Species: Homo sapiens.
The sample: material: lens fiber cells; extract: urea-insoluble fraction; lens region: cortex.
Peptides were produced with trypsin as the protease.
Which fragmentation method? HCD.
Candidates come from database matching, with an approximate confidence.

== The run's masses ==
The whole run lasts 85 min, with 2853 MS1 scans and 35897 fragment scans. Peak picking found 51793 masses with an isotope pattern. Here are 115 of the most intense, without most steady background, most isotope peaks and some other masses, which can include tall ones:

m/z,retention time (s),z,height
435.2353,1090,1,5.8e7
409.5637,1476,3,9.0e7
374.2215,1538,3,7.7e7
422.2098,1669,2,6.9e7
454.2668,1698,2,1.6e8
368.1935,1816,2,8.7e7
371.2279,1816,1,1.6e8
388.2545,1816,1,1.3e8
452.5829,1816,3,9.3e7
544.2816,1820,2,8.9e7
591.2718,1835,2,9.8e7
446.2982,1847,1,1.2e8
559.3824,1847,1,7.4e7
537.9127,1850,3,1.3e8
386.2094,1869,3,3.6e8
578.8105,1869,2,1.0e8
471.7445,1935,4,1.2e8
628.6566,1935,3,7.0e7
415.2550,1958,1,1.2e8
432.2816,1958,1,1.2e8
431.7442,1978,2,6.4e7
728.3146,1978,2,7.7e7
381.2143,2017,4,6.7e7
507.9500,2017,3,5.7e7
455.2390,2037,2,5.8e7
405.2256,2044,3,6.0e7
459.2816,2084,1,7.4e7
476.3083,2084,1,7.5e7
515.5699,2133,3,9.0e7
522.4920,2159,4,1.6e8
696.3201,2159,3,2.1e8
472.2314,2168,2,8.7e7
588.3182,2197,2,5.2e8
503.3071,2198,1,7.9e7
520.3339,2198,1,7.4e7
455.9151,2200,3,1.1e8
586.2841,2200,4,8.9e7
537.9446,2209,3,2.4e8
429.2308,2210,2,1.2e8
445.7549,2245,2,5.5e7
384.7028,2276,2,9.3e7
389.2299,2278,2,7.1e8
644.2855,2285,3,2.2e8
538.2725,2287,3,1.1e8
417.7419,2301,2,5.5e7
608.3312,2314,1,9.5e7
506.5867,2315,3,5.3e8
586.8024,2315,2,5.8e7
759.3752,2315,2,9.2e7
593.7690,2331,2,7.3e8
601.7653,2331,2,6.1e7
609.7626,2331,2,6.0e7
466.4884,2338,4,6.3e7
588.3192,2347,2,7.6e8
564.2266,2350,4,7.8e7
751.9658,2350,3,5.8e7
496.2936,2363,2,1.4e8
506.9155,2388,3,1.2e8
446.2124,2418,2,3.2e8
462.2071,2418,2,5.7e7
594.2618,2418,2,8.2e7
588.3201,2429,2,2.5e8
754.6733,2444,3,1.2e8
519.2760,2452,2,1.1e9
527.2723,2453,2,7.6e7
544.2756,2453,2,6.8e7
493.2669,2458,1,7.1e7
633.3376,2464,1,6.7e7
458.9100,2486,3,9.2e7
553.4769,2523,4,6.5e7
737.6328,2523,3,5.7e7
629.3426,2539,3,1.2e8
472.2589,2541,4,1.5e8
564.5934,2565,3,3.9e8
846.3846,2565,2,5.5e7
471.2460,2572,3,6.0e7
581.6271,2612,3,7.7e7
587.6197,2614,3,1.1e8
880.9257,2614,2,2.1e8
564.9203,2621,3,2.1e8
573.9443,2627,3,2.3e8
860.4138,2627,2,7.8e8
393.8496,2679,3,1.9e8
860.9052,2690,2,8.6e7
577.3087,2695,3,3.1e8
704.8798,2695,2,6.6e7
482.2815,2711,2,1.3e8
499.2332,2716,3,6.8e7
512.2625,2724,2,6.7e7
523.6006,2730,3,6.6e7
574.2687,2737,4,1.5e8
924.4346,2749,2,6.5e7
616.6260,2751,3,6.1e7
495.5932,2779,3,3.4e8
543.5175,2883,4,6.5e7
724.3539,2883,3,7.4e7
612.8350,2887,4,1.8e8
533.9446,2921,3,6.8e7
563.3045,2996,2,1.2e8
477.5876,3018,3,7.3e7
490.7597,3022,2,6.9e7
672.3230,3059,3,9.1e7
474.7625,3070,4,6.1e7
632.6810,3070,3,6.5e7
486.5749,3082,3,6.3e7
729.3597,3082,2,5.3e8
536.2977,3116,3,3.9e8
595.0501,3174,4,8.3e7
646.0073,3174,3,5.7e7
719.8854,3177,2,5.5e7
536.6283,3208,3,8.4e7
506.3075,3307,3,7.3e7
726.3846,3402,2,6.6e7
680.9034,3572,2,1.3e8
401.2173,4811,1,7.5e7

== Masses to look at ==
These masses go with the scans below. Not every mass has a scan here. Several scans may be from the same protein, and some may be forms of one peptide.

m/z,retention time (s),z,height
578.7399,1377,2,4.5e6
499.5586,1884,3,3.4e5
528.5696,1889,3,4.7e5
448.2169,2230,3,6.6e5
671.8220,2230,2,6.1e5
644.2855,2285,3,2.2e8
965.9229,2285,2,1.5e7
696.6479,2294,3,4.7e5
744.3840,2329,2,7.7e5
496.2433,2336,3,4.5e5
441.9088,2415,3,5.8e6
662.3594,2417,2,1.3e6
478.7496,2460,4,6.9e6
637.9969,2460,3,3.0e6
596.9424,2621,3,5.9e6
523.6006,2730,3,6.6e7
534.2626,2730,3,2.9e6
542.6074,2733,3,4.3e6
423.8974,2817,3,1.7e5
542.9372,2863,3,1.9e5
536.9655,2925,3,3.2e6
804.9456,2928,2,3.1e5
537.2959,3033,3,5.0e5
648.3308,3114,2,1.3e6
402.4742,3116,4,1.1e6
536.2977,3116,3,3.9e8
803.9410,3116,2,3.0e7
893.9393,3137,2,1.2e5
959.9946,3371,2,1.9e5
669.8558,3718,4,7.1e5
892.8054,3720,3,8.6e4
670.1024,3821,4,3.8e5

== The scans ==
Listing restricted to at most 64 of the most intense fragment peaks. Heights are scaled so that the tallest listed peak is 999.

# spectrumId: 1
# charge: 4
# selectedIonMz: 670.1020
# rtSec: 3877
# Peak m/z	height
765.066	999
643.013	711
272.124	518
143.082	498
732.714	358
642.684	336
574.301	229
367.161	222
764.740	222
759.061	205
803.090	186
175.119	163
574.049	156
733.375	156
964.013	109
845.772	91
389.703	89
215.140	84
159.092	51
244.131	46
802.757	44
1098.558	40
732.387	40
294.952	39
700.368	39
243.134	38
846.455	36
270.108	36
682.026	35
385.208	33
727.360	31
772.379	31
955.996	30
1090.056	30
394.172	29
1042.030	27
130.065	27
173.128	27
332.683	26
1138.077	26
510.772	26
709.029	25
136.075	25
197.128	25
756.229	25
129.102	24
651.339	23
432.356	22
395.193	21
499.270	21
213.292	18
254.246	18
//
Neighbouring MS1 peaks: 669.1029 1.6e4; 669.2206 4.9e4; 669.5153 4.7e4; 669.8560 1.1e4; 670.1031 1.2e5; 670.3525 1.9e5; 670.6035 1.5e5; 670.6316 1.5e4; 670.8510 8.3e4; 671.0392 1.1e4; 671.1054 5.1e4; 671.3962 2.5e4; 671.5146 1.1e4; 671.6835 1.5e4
Top hit: AAELPPGN(deam)YRLVVFELENFQ(deam)GRR
Assignment confidence: tentative
Next best: AAELPPGN(deam)YRLVVFELEN(deam)FQGRR - tentative
Protein: Beta-crystallin B1 (CRYBB1, P53674)
Matched peaks (first sequence):
136.075,immonium Y
143.082,b(2)
175.119,y(1)
215.140,int EL-28
243.134,int EL
244.131,a(3)
270.108,int PGN(deam)
272.124,b(3)
332.683,y(5)(2+)
367.161,int PPGN(deam)
385.208,b(4)
389.703,y(6)(2+)
510.772,y(8)(2+)
643.013,y(15)(3+)
700.368,y(17)(3+)
732.714,y(18)(3+)
765.066,y(19)(3+)
802.757,y(20)(3+)
845.772,y(21)(3+)
964.013,y(15)(2+)
1090.056,y(18)-17(2+)
1098.558,y(18)(2+)
1138.077,y(19)-18(2+)

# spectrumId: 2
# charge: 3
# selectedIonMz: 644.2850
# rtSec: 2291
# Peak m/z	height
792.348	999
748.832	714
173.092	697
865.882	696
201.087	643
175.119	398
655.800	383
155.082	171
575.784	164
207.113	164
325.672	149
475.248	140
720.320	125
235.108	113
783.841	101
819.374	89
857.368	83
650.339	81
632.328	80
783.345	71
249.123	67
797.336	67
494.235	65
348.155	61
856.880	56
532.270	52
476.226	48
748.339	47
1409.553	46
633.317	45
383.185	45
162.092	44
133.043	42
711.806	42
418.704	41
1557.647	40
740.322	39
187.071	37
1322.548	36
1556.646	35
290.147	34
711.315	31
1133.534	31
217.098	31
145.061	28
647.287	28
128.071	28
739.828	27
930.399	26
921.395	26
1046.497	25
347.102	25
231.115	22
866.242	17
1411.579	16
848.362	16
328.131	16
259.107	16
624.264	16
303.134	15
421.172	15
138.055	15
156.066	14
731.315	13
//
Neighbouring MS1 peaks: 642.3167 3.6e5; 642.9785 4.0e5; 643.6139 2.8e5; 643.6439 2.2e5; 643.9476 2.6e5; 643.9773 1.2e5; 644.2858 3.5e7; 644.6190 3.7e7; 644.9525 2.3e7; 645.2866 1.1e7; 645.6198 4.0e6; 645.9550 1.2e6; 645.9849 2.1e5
Top hit: AEFSGEC(cam)SNLADRGFDR
Assignment confidence: confident
Protein: Beta-crystallin B1 (CRYBB1, P53674)
Matched peaks:
133.043,immonium C(cam)
145.061,int SG
173.092,a(2)
175.119,y(1)
187.071,int GE
201.087,b(2)
207.113,int FS-28
217.098,int FS-18
235.108,int FS
290.147,y(2)
325.672,y(5)(2+)
347.102,int GEC(cam)
348.155,b(3)
383.185,y(6)(2+)
418.704,y(7)(2+)
421.172,int EFSG
475.248,y(8)(2+)
476.226,y(4)-18
494.235,y(4)
532.270,y(9)(2+)
575.784,y(10)(2+)
632.328,y(5)-18
633.317,y(5)-17
647.287,y(11)-17(2+)
650.339,y(5)
655.800,y(11)(2+)
711.315,y(12)-18(2+)
711.806,y(12)-17(2+)
720.320,y(12)(2+)
739.828,y(13)-18(2+)
740.322,y(13)-17(2+)
748.339,y(6)-17
748.832,y(13)(2+)
783.345,y(14)-18(2+)
783.841,y(14)-17(2+)
792.348,y(14)(2+)
819.374,y(7)-17
856.880,y(15)-18(2+)
857.368,y(15)-17(2+)
865.882,y(15)(2+)
921.395,y(16)-18(2+)
930.399,y(16)(2+)
1046.497,y(9)-17
1133.534,y(10)-17

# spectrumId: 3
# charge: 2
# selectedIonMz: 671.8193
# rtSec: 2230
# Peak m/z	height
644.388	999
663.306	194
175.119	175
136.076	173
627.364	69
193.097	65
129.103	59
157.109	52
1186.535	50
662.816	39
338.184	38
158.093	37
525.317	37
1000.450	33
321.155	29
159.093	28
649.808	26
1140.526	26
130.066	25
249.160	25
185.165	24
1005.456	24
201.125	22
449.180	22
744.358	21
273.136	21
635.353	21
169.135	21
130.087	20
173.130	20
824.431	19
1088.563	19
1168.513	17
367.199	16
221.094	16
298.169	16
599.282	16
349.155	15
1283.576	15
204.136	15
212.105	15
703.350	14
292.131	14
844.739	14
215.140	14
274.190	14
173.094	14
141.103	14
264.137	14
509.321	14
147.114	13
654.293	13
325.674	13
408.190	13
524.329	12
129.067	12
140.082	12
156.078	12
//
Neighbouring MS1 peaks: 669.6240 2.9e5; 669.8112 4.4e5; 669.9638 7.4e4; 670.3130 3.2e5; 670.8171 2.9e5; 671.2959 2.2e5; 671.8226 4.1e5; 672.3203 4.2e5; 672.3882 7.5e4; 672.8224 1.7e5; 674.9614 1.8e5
Top hit: RWNTWSSSYR
Assignment confidence: confident
Protein: Beta-crystallin B1 (CRYBB1, P53674)
Matched peaks:
136.076,immonium Y
157.109,y(1)-18
158.093,y(1)-17
159.093,immonium W
175.119,y(1)
321.155,y(2)-17
338.184,y(2)
408.190,y(3)-17
599.282,y(5)
662.816,prec-18(2+)
663.306,prec-17(2+)
744.358,b(5)
1000.450,y(8)
1005.456,b(8)
1140.526,a(9)
1168.513,b(9)
1186.535,y(9)

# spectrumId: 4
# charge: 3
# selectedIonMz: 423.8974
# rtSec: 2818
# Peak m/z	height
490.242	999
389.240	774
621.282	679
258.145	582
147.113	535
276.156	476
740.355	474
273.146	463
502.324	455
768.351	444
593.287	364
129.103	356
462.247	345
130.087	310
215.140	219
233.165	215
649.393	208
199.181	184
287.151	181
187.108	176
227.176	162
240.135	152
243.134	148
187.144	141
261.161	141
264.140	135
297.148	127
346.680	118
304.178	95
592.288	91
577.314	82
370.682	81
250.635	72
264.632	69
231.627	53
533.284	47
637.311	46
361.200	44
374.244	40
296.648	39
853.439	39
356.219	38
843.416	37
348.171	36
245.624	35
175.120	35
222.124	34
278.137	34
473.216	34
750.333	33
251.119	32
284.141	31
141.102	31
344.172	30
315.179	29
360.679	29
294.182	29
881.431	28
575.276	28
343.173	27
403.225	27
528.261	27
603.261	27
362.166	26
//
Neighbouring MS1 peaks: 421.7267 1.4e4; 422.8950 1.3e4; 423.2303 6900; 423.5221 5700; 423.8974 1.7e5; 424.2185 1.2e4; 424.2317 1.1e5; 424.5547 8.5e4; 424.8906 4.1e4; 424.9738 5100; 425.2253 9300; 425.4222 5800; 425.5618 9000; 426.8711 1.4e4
Top hit: FRGEMFILEK
Assignment confidence: confident
Protein: Beta-crystallin B1 (CRYBB1, P53674)
Matched peaks:
129.103,y(1)-18
130.087,y(1)-17
147.113,y(1)
199.181,int IL-28
215.140,int LE-28
227.176,int IL
233.165,int FI-28
243.134,int LE
245.624,b(4)(2+)
258.145,y(2)-18
261.161,int FI
276.156,y(2)
287.151,b(2)-17
304.178,b(2)
343.173,int RGE
344.172,b(3)-17
356.219,int ILE
361.200,b(3)
374.244,int FIL
389.240,y(3)
462.247,a(4)
473.216,b(4)-17
490.242,b(4)
502.324,y(4)
593.287,a(5)
621.282,b(5)
649.393,y(5)
740.355,a(6)
750.333,b(6)-18
768.351,b(6)
853.439,a(7)
881.431,b(7)

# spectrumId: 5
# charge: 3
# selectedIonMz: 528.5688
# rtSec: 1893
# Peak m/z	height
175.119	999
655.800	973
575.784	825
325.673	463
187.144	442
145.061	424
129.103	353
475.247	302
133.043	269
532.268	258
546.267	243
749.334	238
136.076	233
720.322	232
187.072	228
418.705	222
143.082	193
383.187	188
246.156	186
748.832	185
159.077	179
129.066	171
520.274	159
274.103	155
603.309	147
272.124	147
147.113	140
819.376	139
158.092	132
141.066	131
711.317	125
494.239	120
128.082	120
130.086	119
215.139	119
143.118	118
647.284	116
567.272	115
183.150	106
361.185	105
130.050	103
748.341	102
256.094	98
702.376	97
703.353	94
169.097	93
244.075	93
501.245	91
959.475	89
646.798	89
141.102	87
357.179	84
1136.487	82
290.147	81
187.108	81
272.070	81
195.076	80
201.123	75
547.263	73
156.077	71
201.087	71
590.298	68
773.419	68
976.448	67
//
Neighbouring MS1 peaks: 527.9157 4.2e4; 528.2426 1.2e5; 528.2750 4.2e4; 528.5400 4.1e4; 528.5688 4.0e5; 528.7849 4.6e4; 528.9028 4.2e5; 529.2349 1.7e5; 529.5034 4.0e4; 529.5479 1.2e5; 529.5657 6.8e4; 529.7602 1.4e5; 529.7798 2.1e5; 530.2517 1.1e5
Compared with scan 2, the neutral mass is about 347.15 Da lighter. The peaks in common include that scan's y(6)(2+), y(7)(2+), y(8)(2+), y(9)(2+), y(10)(2+), y(11)(2+), y(12)(2+) and y(13)(2+).
Top hit: SGEC(cam)SNLADRGFDR
Assignment confidence: confident
Protein: Beta-crystallin B1 (CRYBB1, P53674)
Matched peaks:
133.043,immonium C(cam)
145.061,b(2)
158.092,y(1)-17
159.077,int GE-28
175.119,y(1)
187.072,int GE
256.094,b(3)-18
274.103,b(3)
290.147,y(2)
325.673,y(5)(2+)
383.187,y(6)(2+)
418.705,y(7)(2+)
475.247,y(8)(2+)
494.239,y(4)
532.268,y(9)(2+)
567.272,y(10)-17(2+)
575.784,y(10)(2+)
646.798,y(11)-18(2+)
647.284,y(11)-17(2+)
655.800,y(11)(2+)
711.317,y(12)-18(2+)
720.322,y(12)(2+)
748.341,y(6)-17
748.832,y(13)(2+)
749.334,y(13)(2+) M+1
819.376,y(7)-17

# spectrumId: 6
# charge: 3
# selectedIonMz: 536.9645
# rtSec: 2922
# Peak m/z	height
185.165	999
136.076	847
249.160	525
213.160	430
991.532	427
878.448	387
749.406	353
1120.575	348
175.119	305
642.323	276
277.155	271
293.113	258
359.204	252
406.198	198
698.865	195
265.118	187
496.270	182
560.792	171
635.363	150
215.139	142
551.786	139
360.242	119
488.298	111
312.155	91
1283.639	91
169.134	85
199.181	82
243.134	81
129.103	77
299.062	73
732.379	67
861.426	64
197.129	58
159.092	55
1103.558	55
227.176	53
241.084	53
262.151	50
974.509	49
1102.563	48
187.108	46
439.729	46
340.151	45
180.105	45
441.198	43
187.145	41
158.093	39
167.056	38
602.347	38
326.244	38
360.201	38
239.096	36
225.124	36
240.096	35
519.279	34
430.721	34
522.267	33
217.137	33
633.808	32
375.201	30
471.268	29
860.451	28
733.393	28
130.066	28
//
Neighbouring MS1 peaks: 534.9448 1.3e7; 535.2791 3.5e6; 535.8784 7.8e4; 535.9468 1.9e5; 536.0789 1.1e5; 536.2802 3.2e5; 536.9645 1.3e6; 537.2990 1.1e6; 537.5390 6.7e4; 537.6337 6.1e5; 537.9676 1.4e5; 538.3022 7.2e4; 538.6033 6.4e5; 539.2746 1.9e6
Top hit: VILYELENFQGKR
Assignment confidence: confident
Protein: Beta-crystallin B3 (CRYBB3, P26998)
Matched peaks:
136.076,immonium Y
158.093,y(1)-17
175.119,y(1)
185.165,a(2)
199.181,int IL-28
213.160,b(2)
215.139,int EL-28
225.124,int EL-18
227.176,int IL
243.134,int EL
249.160,int LY-28
265.118,int YE-28
277.155,int LY
293.113,int YE
326.244,b(3)
406.198,int LYE
430.721,y(7)-18(2+)
439.729,y(7)(2+)
471.268,y(4)-17
488.298,y(4)
496.270,y(8)(2+)
519.279,int ILYE
551.786,y(9)-18(2+)
560.792,y(9)(2+)
633.808,y(10)-17(2+)
635.363,y(5)
642.323,y(10)(2+)
698.865,y(11)(2+)
732.379,y(6)-17
749.406,y(6)
861.426,y(7)-17
878.448,y(7)
991.532,y(8)
1102.563,y(9)-18
1103.558,y(9)-18 M+1
1120.575,y(9)
1283.639,y(10)

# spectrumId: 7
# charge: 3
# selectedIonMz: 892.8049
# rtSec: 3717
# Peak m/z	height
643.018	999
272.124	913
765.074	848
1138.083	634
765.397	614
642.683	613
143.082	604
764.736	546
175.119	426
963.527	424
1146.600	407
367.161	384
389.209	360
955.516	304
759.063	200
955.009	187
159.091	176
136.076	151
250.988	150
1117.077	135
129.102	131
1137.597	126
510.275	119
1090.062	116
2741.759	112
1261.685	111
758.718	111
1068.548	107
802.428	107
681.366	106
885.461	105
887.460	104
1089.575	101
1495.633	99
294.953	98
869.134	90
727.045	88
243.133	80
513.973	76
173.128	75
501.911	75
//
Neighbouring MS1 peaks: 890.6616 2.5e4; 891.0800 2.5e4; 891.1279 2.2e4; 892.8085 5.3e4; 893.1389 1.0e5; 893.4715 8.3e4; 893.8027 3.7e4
Top hit: AAELPPGN(deam)YRLVVFELENFQGRR
Assignment confidence: fairly confident
Protein: Beta-crystallin B1 (CRYBB1, P53674)
Matched peaks:
136.076,immonium Y
143.082,b(2)
175.119,y(1)
272.124,b(3)
367.161,int PPGN(deam)
389.209,y(6)(2+)
510.275,y(8)(2+)
802.428,y(20)(3+)
955.009,y(15)-17(2+)
955.516,y(15)-17(2+) M+1
963.527,y(15)(2+)
1089.575,y(18)-17(2+)
1137.597,y(19)-18(2+)
1138.083,y(19)-17(2+)
1146.600,y(19)(2+)

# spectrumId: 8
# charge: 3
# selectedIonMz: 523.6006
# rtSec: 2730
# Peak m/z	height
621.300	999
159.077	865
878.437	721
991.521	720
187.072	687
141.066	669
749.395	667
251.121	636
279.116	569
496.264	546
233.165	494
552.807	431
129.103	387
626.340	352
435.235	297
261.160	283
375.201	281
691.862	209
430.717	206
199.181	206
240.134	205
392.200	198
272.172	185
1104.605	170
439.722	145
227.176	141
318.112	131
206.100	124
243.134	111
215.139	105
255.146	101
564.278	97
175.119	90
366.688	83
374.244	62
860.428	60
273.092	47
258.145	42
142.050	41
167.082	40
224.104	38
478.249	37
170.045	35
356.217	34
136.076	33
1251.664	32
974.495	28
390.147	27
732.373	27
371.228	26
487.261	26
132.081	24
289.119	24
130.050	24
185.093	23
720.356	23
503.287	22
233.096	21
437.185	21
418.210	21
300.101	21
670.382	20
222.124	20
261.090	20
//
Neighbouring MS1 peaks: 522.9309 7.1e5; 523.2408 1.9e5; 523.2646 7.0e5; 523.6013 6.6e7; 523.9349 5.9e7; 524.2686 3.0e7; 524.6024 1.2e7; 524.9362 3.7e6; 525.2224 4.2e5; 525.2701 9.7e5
Top hit: GEMFILEKGEYPR
Assignment confidence: confident
Protein: Beta-crystallin B1 (CRYBB1, P53674)
Matched peaks:
136.076,immonium Y
159.077,a(2)
175.119,y(1)
187.072,b(2)
199.181,int IL-28
215.139,int LE-28
227.176,int IL
233.096,int EM-28
233.165,int FI-28
240.134,int EK-18
243.134,int LE
251.121,int MF-28
255.146,y(2)-17
258.145,int EK
261.090,int EM
261.160,int FI
272.172,y(2)
279.116,int MF
300.101,b(3)-18
318.112,b(3)
356.217,int ILE
366.688,y(6)-17(2+)
371.228,int LEK
374.244,int FIL
375.201,y(6)(2+)
392.200,int MFI
418.210,y(3)-17
430.717,y(7)-18(2+)
435.235,y(3)
439.722,y(7)(2+)
487.261,y(8)-18(2+)
496.264,y(8)(2+)
503.287,int FILE
552.807,y(9)(2+)
564.278,y(4)
621.300,y(5)
626.340,y(10)(2+)
691.862,y(11)(2+)
732.373,y(6)-17
749.395,y(6)
860.428,y(7)-18
878.437,y(7)
974.495,y(8)-17
991.521,y(8)
1104.605,y(9)
1251.664,y(10)

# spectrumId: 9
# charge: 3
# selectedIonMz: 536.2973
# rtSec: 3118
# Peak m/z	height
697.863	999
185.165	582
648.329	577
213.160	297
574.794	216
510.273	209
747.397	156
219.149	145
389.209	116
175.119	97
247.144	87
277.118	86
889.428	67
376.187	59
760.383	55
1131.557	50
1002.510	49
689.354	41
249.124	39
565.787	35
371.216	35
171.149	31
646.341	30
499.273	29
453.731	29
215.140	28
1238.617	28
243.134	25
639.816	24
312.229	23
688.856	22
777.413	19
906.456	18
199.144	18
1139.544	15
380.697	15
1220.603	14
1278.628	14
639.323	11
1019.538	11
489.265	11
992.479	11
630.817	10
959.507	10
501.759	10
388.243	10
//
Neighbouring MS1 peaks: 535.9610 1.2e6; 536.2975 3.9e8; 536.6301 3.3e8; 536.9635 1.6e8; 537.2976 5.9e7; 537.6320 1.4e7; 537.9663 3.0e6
Relative to scan 7, this peptide measures about 1069.52 Da lighter. Shared peaks include that scan's y(1), y(6)(2+) and y(8)(2+).
Top hit: LVVFELENFQGRR
Assignment confidence: confident
Protein: Beta-crystallin B1 (CRYBB1, P53674)
Matched peaks:
171.149,int VV-28
175.119,y(1)
185.165,a(2)
199.144,int VV
213.160,b(2)
215.140,int EL-28
219.149,int VF-28
243.134,int EL
247.144,int VF
249.124,int FE-28
277.118,int FE
312.229,b(3)
371.216,y(3)-17
376.187,int VFE
380.697,y(6)-17(2+)
388.243,y(3)
389.209,y(6)(2+)
453.731,y(7)(2+)
499.273,y(4)-17
501.759,y(8)-17(2+)
510.273,y(8)(2+)
565.787,y(9)-18(2+)
574.794,y(9)(2+)
639.323,y(10)-18(2+)
639.816,y(10)-17(2+)
646.341,y(5)-17
648.329,y(10)(2+)
688.856,y(11)-18(2+)
689.354,y(11)-17(2+)
697.863,y(11)(2+)
747.397,y(12)(2+)
760.383,y(6)-17
777.413,y(6)
889.428,y(7)-17
906.456,y(7)
1002.510,y(8)-17
1019.538,y(8)
1131.557,y(9)-17
1278.628,y(10)-17

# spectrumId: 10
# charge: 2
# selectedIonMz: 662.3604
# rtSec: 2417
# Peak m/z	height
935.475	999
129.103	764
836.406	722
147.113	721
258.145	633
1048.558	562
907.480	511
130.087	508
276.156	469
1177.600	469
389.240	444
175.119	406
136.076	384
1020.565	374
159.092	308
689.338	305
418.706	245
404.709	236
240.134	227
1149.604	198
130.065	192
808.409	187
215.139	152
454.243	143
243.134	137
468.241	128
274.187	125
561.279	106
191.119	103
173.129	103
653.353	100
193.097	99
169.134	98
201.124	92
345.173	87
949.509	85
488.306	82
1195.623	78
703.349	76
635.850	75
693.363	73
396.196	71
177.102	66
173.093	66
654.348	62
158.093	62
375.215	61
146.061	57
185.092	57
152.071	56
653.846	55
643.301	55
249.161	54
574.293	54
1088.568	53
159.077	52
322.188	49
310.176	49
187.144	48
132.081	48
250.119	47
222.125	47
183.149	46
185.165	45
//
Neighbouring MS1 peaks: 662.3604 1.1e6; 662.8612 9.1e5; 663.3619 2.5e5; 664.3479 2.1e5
Top hit: AFRGEQFVLEK
Assignment confidence: confident
Protein: Beta-crystallin B3 (CRYBB3, P26998)
Matched peaks:
129.103,y(1)-18
130.087,y(1)-17
147.113,y(1)
191.119,a(2)
215.139,int LE-28
243.134,int LE
258.145,y(2)-18
276.156,y(2)
345.173,b(6)(2+)
375.215,b(3)
389.240,y(3)
418.706,b(7)(2+)
468.241,b(8)(2+)
488.306,y(4)
561.279,b(5)
653.353,prec-18(2+)
653.846,prec-17(2+)
654.348,prec-17(2+) M+1
689.338,b(6)
808.409,a(7)
836.406,b(7)
907.480,a(8)
935.475,b(8)
949.509,y(8)
1020.565,a(9)
1048.558,b(9)
1088.568,y(9)-17
1149.604,a(10)
1177.600,b(10)

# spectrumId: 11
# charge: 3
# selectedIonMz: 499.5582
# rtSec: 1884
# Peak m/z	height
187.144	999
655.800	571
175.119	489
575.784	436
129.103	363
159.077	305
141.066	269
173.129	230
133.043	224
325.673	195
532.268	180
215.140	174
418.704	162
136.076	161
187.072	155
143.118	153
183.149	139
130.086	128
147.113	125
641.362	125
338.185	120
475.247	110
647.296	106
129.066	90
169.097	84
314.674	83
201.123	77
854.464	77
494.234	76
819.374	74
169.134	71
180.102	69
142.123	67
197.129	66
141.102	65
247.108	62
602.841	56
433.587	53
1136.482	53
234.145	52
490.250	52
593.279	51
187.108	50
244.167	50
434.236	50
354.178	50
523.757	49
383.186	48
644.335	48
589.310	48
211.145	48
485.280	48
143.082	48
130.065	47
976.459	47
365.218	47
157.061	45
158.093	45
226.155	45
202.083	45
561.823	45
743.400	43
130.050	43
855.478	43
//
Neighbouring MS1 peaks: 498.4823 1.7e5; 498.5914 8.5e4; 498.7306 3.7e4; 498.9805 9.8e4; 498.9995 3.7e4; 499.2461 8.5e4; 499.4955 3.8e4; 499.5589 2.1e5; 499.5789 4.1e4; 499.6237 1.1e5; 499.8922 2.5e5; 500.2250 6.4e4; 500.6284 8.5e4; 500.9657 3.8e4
Relative to scan 5, this peptide measures about 87.03 Da lighter. Recurring here: scan 5's y(4), y(5)(2+), y(6)(2+), y(7)(2+), y(8)(2+), y(9)(2+), y(10)(2+) and y(11)(2+). Moved by the same mass: scan 5's b(3) to 187.072 (b(2) here).
Top hit: GEC(cam)SNLADRGFDR
Assignment confidence: confident
Protein: Beta-crystallin B1 (CRYBB1, P53674)
Matched peaks:
133.043,immonium C(cam)
158.093,y(1)-17
159.077,a(2)
175.119,y(1)
187.072,b(2)
325.673,y(5)(2+)
383.186,y(6)(2+)
418.704,y(7)(2+)
475.247,y(8)(2+)
494.234,y(4)
523.757,y(9)-17(2+)
532.268,y(9)(2+)
575.784,y(10)(2+)
655.800,y(11)(2+)
819.374,y(7)-17

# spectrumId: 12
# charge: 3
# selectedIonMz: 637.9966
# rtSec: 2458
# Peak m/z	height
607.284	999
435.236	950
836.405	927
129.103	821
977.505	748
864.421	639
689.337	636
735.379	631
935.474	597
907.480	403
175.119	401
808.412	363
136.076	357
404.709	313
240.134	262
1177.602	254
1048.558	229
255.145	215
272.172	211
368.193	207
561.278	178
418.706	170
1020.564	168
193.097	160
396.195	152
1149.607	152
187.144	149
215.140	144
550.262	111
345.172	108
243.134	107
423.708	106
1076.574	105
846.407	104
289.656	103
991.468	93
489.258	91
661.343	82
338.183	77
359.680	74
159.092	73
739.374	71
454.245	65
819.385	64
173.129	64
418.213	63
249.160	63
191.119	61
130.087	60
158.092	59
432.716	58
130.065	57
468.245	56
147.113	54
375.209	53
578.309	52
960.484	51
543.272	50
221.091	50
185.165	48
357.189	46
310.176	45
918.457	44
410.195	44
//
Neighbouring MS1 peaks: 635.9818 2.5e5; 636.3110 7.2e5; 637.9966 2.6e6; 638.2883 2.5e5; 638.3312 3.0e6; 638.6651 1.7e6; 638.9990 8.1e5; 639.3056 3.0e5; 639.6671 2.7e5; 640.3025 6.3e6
Relative to scan 10, the neutral mass is about 588.26 Da heavier. The peaks in common include scan 10's b(6), b(6)(2+), b(7), b(7)(2+), b(8), b(8)(2+), b(9) and b(10). Shifted by that mass: that scan's y(1) to 735.379 (y(6) here), y(2) to 864.421 (y(7) here), y(3) to 977.505 (y(8) here), y(4) to 1076.574 (y(9) here).
Top hit: AFRGEQFVLEKGDYPR
Assignment confidence: confident
Protein: Beta-crystallin B3 (CRYBB3, P26998)
Matched peaks:
136.076,immonium Y
158.092,y(1)-17
175.119,y(1)
191.119,a(2)
215.140,int LE-28
243.134,int LE
255.145,y(2)-17
272.172,y(2)
345.172,b(6)(2+)
359.680,y(6)-17(2+)
368.193,y(6)(2+)
410.195,b(7)-17(2+)
418.213,y(3)-17
418.706,b(7)(2+)
423.708,y(7)-18(2+)
432.716,y(7)(2+)
435.236,y(3)
468.245,b(8)(2+)
489.258,y(8)(2+)
543.272,b(5)-18
550.262,y(4)
561.278,b(5)
607.284,y(5)
661.343,a(6)
689.337,b(6)
735.379,y(6)
739.374,b(13)(2+)
808.412,a(7)
819.385,b(7)-17
836.405,b(7)
846.407,y(7)-18
864.421,y(7)
907.480,a(8)
935.474,b(8)
960.484,y(8)-17
977.505,y(8)
1020.564,a(9)
1048.558,b(9)
1076.574,y(9)
1149.607,a(10)
1177.602,b(10)

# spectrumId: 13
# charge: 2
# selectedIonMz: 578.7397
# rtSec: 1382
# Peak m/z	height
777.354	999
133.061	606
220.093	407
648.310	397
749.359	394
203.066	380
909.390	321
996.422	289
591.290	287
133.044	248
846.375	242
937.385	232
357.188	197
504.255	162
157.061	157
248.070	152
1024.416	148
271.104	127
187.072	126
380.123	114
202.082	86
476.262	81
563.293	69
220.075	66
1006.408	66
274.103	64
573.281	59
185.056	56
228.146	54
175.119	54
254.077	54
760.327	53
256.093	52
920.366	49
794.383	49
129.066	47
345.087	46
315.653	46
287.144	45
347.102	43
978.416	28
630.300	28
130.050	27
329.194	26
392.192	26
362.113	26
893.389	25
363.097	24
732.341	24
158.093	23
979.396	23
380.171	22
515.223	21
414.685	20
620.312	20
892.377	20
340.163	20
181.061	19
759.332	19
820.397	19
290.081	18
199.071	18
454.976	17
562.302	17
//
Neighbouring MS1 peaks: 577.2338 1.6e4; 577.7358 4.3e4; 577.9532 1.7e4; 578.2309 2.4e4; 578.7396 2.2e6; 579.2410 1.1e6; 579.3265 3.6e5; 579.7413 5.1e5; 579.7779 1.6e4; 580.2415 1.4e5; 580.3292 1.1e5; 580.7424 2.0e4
Top hit: RAEFSGEC(cam)SN
Assignment confidence: confident
Protein: Beta-crystallin B1 (CRYBB1, P53674)
Matched peaks:
133.044,immonium C(cam)
133.061,y(1)
187.072,int GE
202.082,y(2)-18
203.066,y(2)-17
220.075,int C(cam)S-28
220.093,y(2)
228.146,b(2)
248.070,int C(cam)S
256.093,int SGE-18
274.103,int SGE
287.144,b(5)-18(2+)
290.081,int EC(cam)
315.653,b(6)-18(2+)
329.194,a(3)
340.163,b(3)-17
347.102,int GEC(cam)
357.188,b(3)
362.113,y(3)-18
363.097,y(3)-17
380.123,y(3)
380.171,b(7)-18(2+)
476.262,a(4)
504.255,b(4)
563.293,a(5)
573.281,b(5)-18
591.290,b(5)
620.312,a(6)
630.300,b(6)-18
648.310,b(6)
749.359,a(7)
760.327,b(7)-17
777.354,b(7)
909.390,a(8)
920.366,b(8)-17
937.385,b(8)
996.422,a(9)
1006.408,b(9)-18
1024.416,b(9)

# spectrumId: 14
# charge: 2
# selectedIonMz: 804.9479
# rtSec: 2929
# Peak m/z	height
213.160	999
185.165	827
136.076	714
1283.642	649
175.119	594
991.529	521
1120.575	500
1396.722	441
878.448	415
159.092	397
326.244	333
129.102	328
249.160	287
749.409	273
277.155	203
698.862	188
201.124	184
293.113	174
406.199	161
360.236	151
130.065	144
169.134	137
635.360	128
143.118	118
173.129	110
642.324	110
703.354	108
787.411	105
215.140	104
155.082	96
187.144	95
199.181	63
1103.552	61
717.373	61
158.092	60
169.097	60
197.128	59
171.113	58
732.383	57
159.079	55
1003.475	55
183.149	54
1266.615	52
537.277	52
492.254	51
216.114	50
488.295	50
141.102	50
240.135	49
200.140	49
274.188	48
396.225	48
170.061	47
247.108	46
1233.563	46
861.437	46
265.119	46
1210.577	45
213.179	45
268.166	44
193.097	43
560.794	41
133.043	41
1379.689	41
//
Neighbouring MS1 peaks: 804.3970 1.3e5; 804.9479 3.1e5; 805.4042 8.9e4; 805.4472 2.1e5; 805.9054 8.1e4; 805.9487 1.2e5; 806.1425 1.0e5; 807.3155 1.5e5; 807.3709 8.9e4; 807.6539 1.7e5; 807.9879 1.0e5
Same neutral mass as scan 6, at another charge and at about the same time. Recurring here: that scan's y(6), y(7), y(8), y(9), y(9)(2+), y(10), y(10)(2+) and y(11)(2+).
Top hit: VILYELENFQGKR
Assignment confidence: confident
Protein: Beta-crystallin B3 (CRYBB3, P26998)
Matched peaks:
136.076,immonium Y
158.092,y(1)-17
175.119,y(1)
185.165,a(2)
213.160,b(2)
249.160,int LY-28
265.119,int YE-28
277.155,int LY
293.113,int YE
326.244,b(3)
360.236,y(3)
406.199,int LYE
488.295,y(4)
560.794,y(9)(2+)
635.360,y(5)
642.324,y(10)(2+)
698.862,y(11)(2+)
732.383,y(6)-17
749.409,y(6)
878.448,y(7)
991.529,y(8)
1103.552,y(9)-17
1120.575,y(9)
1266.615,y(10)-17
1283.642,y(10)
1379.689,y(11)-17
1396.722,y(11)

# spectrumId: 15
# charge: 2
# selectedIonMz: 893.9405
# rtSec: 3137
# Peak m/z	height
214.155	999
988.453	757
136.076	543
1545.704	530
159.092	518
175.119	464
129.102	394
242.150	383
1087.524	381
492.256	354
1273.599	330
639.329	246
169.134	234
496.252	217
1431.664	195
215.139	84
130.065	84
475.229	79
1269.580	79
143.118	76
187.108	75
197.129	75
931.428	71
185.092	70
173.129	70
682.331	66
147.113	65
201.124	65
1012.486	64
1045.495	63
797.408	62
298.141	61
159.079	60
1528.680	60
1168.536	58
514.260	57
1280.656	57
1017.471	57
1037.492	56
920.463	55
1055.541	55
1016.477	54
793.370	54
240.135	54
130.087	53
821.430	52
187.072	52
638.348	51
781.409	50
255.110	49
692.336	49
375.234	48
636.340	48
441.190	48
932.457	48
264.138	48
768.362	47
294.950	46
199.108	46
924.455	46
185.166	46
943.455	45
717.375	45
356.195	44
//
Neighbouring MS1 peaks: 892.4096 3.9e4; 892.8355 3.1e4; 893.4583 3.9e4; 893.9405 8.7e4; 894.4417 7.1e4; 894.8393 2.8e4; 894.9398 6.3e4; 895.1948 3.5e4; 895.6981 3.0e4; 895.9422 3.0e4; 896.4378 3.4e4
Top hit: (cam)-AINGTWVGYEFPGYR
Assignment confidence: tentative
Protein: Beta-crystallin B3 (CRYBB3, P26998), if the peptide is right
Matched peaks:
136.076,immonium Y
159.092,immonium W
175.119,y(1)
214.155,a(2)
242.150,b(2)
356.195,b(3)
475.229,y(4)-17
492.256,y(4)
496.252,b(5)-18
514.260,b(5)
639.329,y(5)
682.331,b(6)-18
768.362,y(6)
781.409,b(7)-18
931.428,y(7)
988.453,y(8)
1087.524,y(9)
1273.599,y(10)
1431.664,y(12)
1528.680,y(13)-17
1545.704,y(13)

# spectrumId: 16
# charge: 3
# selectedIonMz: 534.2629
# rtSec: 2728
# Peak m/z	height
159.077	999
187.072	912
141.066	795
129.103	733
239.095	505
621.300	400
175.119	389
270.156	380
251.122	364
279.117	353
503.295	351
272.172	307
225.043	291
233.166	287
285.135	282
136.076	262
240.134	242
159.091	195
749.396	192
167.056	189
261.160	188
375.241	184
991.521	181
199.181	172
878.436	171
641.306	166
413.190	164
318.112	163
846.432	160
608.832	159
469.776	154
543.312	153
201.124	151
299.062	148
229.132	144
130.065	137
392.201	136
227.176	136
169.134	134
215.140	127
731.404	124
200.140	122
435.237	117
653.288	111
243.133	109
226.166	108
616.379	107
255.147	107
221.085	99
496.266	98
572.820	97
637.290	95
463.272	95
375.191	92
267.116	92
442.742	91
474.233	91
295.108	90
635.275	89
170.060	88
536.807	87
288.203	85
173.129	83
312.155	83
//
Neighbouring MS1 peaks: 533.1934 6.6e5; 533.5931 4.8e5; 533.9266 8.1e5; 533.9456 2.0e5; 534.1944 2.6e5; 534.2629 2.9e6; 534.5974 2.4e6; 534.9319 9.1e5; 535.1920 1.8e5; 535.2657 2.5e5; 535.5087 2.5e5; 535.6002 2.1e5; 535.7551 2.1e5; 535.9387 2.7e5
Top hit: no reliable match

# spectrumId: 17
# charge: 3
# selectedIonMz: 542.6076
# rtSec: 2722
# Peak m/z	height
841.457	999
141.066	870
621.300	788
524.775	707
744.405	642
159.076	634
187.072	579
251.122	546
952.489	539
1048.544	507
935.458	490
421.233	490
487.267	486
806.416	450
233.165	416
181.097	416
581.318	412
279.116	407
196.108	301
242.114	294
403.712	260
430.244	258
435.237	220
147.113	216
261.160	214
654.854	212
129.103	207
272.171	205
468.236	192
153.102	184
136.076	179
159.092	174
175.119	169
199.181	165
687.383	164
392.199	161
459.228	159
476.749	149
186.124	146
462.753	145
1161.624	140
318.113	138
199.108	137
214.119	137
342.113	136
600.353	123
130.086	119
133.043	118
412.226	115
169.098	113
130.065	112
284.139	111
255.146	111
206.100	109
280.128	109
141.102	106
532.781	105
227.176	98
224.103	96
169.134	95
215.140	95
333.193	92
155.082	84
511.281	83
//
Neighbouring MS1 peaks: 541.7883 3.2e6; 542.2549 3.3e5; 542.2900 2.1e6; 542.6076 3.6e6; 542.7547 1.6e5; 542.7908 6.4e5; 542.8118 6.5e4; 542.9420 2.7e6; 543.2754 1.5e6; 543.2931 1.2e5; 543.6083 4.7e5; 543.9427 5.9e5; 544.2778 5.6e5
Relative to scan 8, the neutral mass is about 57.02 Da heavier. Recurring here: scan 8's b(2), b(3), y(1), y(2), y(3) and y(5). Shifted by that mass, divided by the ion's charge: that scan's y(6) to 806.416, y(6)(2+) to 403.712, y(7) to 935.458, y(7)(2+) to 468.236, y(8) to 1048.544.
Top hit: GEMFILEK(cam)GEYPR
Assignment confidence: leaning
Protein: Beta-crystallin B1 (CRYBB1, P53674), if the peptide is right
Matched peaks:
136.076,immonium Y
159.076,a(2)
175.119,y(1)
187.072,b(2)
255.146,y(2)-17
272.171,y(2)
318.113,b(3)
392.199,int MFI
403.712,y(6)(2+)
435.237,y(3)
459.228,y(7)-18(2+)
468.236,y(7)(2+)
524.775,y(8)(2+)
581.318,y(9)(2+)
621.300,y(5)
654.854,y(10)(2+)
806.416,y(6)
935.458,y(7)
1048.544,y(8)
1161.624,y(9)

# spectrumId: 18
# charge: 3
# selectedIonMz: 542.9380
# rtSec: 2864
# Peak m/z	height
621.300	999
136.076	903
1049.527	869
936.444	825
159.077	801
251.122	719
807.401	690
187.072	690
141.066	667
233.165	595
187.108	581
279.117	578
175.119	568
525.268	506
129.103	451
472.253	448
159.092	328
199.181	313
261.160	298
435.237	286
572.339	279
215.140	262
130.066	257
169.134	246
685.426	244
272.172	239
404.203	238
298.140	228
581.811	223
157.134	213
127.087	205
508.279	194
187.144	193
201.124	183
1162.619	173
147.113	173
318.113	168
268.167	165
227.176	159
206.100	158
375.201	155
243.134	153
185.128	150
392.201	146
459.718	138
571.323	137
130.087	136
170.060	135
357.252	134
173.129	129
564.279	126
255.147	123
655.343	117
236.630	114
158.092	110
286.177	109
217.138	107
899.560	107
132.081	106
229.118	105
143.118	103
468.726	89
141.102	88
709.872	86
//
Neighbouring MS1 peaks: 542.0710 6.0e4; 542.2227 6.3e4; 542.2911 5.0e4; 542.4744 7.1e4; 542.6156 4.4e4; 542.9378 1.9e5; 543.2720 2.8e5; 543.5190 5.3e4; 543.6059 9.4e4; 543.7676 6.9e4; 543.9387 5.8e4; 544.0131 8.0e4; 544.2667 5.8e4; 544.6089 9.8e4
Against scan 8, the neutral mass is about 58.01 Da heavier. The peaks in common include scan 8's b(2), b(3), y(1), y(2), y(3), y(4) and y(5). Shifted by that mass, divided by the ion's charge: scan 8's y(6) to 807.401, y(6)(2+) to 404.203, y(7) to 936.444, y(7)(2+) to 468.726, y(8) to 1049.527.
Top hit: GEMFILEK(cm)GEYPR
Assignment confidence: leaning
Protein: Beta-crystallin B1 (CRYBB1, P53674), if the peptide is right
Matched peaks:
136.076,immonium Y
158.092,y(1)-17
159.077,a(2)
175.119,y(1)
187.072,b(2)
199.181,int IL-28
215.140,int LE-28
227.176,int IL
233.165,int FI-28
243.134,int LE
251.122,int MF-28
255.147,y(2)-17
261.160,int FI
272.172,y(2)
279.117,int MF
318.113,b(3)
392.201,int MFI
404.203,y(6)(2+)
435.237,y(3)
459.718,y(7)-18(2+)
468.726,y(7)(2+)
525.268,y(8)(2+)
564.279,y(4)
581.811,y(9)(2+)
621.300,y(5)
655.343,y(10)(2+)
807.401,y(6)
936.444,y(7)
1049.527,y(8)
1162.619,y(9)

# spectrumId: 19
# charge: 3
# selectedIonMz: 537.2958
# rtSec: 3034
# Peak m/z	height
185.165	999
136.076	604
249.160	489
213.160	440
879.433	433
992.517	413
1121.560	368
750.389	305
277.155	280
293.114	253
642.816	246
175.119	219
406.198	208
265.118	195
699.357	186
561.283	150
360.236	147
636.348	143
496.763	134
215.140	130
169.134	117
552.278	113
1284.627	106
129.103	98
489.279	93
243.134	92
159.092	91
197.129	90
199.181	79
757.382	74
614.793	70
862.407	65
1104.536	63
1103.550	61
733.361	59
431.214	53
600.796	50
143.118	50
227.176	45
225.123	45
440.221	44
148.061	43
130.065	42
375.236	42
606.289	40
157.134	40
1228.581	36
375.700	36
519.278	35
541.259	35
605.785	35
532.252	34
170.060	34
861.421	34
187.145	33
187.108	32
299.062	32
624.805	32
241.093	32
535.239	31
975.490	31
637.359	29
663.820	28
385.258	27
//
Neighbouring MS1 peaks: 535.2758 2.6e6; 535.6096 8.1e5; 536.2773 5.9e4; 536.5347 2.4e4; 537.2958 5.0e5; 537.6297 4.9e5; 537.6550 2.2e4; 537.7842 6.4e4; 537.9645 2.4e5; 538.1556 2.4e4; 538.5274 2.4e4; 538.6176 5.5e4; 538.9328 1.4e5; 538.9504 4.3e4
Relative to scan 14, this peptide measures about 0.98 Da heavier. The peaks in common include that scan's b(2), y(1) and y(3). Moved by the same mass: scan 14's y(4) to 489.279, y(5) to 636.348, y(6) to 750.389, y(7) to 879.433, y(8) to 992.517.
Top hit: VILYELENFQ(deam)GKR
Assignment confidence: confident
Protein: Beta-crystallin B3 (CRYBB3, P26998)
Matched peaks:
136.076,immonium Y
175.119,y(1)
185.165,a(2)
199.181,int IL-28
213.160,b(2)
215.140,int EL-28
225.123,int EL-18
227.176,int IL
243.134,int EL
249.160,int LY-28
265.118,int YE-28
277.155,int LY
293.114,int YE
360.236,y(3)
375.700,y(6)(2+)
406.198,int LYE
431.214,y(7)-18(2+)
440.221,y(7)(2+)
489.279,y(4)
496.763,y(8)(2+)
535.239,int YELE
552.278,y(9)-18(2+)
561.283,y(9)(2+)
636.348,y(5)
642.816,y(10)(2+)
699.357,y(11)(2+)
733.361,y(6)-17
750.389,y(6)
861.421,y(7)-18
862.407,y(7)-17
879.433,y(7)
975.490,y(8)-17
992.517,y(8)
1103.550,y(9)-18
1104.536,y(9)-17
1121.560,y(9)
1284.627,y(10)

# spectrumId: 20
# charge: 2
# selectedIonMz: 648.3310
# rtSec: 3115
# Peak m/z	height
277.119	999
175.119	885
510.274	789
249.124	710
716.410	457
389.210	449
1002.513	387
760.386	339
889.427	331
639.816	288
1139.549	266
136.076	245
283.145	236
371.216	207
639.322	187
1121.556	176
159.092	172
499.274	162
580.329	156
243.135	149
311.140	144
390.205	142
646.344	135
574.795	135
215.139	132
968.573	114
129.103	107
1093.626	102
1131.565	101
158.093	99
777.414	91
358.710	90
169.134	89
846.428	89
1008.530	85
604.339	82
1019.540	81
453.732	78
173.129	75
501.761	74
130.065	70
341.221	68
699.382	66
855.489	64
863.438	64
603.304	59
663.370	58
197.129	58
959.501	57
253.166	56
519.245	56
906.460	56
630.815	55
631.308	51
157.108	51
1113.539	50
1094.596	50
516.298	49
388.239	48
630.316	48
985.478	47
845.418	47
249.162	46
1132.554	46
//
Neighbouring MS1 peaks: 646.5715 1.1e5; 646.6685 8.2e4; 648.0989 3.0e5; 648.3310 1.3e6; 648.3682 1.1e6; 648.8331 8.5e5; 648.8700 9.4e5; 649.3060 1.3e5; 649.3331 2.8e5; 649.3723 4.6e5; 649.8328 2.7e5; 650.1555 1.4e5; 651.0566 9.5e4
Relative to scan 9, the neutral mass is about 311.22 Da lighter. The two peak together, so the shorter may have broken off the longer in the ion source. The peaks in common include that scan's y(3), y(6), y(6)(2+), y(7), y(7)(2+), y(8), y(8)(2+) and y(9)(2+).
Top hit: FELENFQGRR
Assignment confidence: confident
Protein: Beta-crystallin B1 (CRYBB1, P53674)
Matched peaks:
157.108,y(1)-18
158.093,y(1)-17
175.119,y(1)
215.139,int EL-28
243.135,int EL
249.124,a(2)
277.119,b(2)
371.216,y(3)-17
388.239,y(3)
389.210,y(6)(2+)
390.205,b(3)
453.732,y(7)(2+)
499.274,y(4)-17
501.761,y(8)-17(2+)
510.274,y(8)(2+)
516.298,y(4)
519.245,b(4)
574.795,y(9)(2+)
639.322,prec-18(2+)
639.816,prec-17(2+)
646.344,y(5)-17
663.370,y(5)
760.386,y(6)-17
777.414,y(6)
889.427,y(7)-17
906.460,y(7)
1002.513,y(8)-17
1019.540,y(8)
1131.565,y(9)-17

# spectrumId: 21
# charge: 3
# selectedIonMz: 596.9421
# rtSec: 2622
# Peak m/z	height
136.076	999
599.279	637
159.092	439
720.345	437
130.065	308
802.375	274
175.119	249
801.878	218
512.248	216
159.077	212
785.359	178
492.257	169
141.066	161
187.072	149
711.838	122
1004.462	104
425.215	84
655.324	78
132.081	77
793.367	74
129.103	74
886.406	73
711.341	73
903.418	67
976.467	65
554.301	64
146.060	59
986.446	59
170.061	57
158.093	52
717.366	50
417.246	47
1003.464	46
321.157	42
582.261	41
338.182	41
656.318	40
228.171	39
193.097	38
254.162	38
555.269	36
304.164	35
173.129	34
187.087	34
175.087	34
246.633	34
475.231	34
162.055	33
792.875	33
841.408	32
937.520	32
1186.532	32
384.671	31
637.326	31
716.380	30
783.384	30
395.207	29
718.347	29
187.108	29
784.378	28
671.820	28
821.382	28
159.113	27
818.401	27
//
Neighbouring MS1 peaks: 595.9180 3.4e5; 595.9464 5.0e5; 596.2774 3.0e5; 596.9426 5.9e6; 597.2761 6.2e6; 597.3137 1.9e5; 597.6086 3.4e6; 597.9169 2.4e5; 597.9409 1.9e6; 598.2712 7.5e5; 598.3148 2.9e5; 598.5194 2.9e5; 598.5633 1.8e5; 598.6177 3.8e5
Against scan 3, this peptide measures about 446.18 Da heavier. Recurring here: scan 3's y(1), y(2), y(5) and y(9).
Top hit: GEYPRWNTWSSSYR
Assignment confidence: confident
Protein: Beta-crystallin B1 (CRYBB1, P53674)
Matched peaks:
136.076,immonium Y
158.093,y(1)-17
159.077,a(2)
159.092,immonium W
175.119,y(1)
187.072,b(2)
254.162,int PR
321.157,y(2)-17
338.182,y(2)
384.671,y(6)-17(2+)
425.215,y(3)
512.248,y(4)
599.279,y(5)
671.820,y(10)(2+)
711.341,y(11)-18(2+)
711.838,y(11)-17(2+)
720.345,y(11)(2+)
785.359,y(6)
792.875,y(12)-18(2+)
793.367,y(12)-17(2+)
801.878,y(12)(2+)
802.375,y(12)(2+) M+1
841.408,int PRWNTW
886.406,y(7)
903.418,b(7)
976.467,a(8)
986.446,b(8)-18
1004.462,b(8)
1186.532,y(9)

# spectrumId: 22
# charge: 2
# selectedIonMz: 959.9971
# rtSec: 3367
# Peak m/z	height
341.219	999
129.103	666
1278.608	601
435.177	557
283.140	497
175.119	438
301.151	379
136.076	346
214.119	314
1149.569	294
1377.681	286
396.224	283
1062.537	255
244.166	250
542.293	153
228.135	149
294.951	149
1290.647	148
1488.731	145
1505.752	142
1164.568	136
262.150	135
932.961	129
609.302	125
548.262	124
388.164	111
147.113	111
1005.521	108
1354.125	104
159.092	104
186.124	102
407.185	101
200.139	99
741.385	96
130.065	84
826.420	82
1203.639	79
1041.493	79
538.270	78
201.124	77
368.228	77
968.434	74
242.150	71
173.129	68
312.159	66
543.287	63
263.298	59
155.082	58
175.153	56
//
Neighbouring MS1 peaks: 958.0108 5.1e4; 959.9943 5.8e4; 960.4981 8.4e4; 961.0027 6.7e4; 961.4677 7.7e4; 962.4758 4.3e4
Top hit: (cam)-VGSIQVESGPWLAFESR
Assignment confidence: leaning
Protein: Beta-crystallin B3 (CRYBB3, P26998), if the peptide is right
Matched peaks:
129.103,a(1)
155.082,int GP
159.092,immonium W
173.129,int SI-28
175.119,y(1)
186.124,a(2)
200.139,int QV-28
201.124,int SI
214.119,b(2)
228.135,int QV
242.150,int IQ
262.150,y(2)
283.140,b(3)-18
301.151,b(3)
341.219,int IQV
396.224,b(4)-18
538.270,y(4)
542.293,b(5)
609.302,y(5)
1005.521,y(8)
1062.537,y(9)
1149.569,y(10)
1278.608,y(11)
1377.681,y(12)
1488.731,y(13)-17
1505.752,y(13)

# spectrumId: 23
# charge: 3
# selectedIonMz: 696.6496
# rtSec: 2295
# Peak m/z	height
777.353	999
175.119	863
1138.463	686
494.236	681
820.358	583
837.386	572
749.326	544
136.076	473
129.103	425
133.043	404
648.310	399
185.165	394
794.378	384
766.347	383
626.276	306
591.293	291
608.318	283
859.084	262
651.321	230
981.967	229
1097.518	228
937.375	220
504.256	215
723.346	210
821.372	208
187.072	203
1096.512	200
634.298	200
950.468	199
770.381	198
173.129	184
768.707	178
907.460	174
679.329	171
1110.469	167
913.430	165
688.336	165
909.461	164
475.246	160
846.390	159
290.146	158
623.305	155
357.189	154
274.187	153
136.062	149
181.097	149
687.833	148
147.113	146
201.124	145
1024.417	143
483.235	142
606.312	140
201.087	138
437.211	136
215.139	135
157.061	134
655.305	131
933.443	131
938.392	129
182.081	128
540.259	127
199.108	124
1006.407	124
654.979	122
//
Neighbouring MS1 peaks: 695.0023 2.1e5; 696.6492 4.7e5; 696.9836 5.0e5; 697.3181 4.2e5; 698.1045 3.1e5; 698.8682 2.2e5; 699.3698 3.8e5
Compared with scan 2, the neutral mass is about 157.09 Da heavier. Recurring here: scan 2's y(1), y(2) and y(4).
Top hit: RAEFSGEC(cam)SNLADR(cit)GFDR
Assignment confidence: fairly confident
Protein: Beta-crystallin B1 (CRYBB1, P53674)
Matched peaks:
133.043,immonium C(cam)
175.119,y(1)
187.072,int GE
201.087,int AE
290.146,y(2)
357.189,b(3)
437.211,y(3)
494.236,y(4)
504.256,b(4)
591.293,b(5)
626.276,b(11)(2+)
634.298,y(5)-17
648.310,b(6)
651.321,y(5)
749.326,y(13)(2+)
766.347,y(6)
777.353,b(7)
820.358,y(7)-17
837.386,y(7)
933.443,y(8)-17
950.468,y(8)
1006.407,b(9)-18
1024.417,b(9)
1110.469,a(10)
1138.463,b(10)

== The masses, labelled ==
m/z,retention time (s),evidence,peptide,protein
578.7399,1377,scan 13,RAEFSGEC(cam)SN,CRYBB1
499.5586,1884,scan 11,GEC(cam)SNLADRGFDR,CRYBB1
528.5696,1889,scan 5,SGEC(cam)SNLADRGFDR,CRYBB1
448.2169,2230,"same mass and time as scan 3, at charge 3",RWNTWSSSYR,CRYBB1
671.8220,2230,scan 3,RWNTWSSSYR,CRYBB1
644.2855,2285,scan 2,AEFSGEC(cam)SNLADRGFDR,CRYBB1
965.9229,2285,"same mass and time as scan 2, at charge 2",AEFSGEC(cam)SNLADRGFDR,CRYBB1
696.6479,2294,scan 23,RAEFSGEC(cam)SNLADR(cit)GFDR,CRYBB1
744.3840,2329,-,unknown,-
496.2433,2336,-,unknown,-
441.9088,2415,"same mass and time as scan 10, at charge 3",AFRGEQFVLEK,CRYBB3
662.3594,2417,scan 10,AFRGEQFVLEK,CRYBB3
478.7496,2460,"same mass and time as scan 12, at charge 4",AFRGEQFVLEKGDYPR,CRYBB3
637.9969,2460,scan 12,AFRGEQFVLEKGDYPR,CRYBB3
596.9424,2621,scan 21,GEYPRWNTWSSSYR,CRYBB1
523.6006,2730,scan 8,GEMFILEKGEYPR,CRYBB1
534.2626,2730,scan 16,unknown,-
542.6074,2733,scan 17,GEMFILEK(cam)GEYPR (uncertain),"CRYBB1, if the peptide is right"
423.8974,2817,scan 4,FRGEMFILEK,CRYBB1
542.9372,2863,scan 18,GEMFILEK(cm)GEYPR (uncertain),"CRYBB1, if the peptide is right"
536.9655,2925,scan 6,VILYELENFQGKR,CRYBB3
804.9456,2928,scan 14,VILYELENFQGKR,CRYBB3
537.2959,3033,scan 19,VILYELENFQ(deam)GKR,CRYBB3
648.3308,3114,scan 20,FELENFQGRR,CRYBB1
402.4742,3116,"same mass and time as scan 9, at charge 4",LVVFELENFQGRR,CRYBB1
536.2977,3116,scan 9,LVVFELENFQGRR,CRYBB1
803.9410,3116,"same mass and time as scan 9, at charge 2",LVVFELENFQGRR,CRYBB1
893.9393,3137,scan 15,(cam)-AINGTWVGYEFPGYR (uncertain),"CRYBB3, if the peptide is right"
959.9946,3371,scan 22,(cam)-VGSIQVESGPWLAFESR (uncertain),"CRYBB3, if the peptide is right"
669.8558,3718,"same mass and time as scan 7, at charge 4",AAELPPGN(deam)YRLVVFELENFQGRR,CRYBB1
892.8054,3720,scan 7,AAELPPGN(deam)YRLVVFELENFQGRR,CRYBB1
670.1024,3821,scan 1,AAELPPGN(deam)YRLVVFELENFQ(deam)GRR (site uncertain),CRYBB1

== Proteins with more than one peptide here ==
- Scans 1, 2, 3, 4, 5, 7, 8, 9, 11, 13, 20, 21 and 23: 12 peptides of Beta-crystallin B1 (CRYBB1, P53674). These scans cover residues 51-90 and 109-132 of its 252 residues. Scans 17 and 18 may belong here too.
- Scans 6, 10, 12, 14 and 19: 3 peptides of Beta-crystallin B3 (CRYBB3, P26998). These scans cover residues 26-38 and 73-88 of its 211 residues. Scans 15 and 22 may belong here too.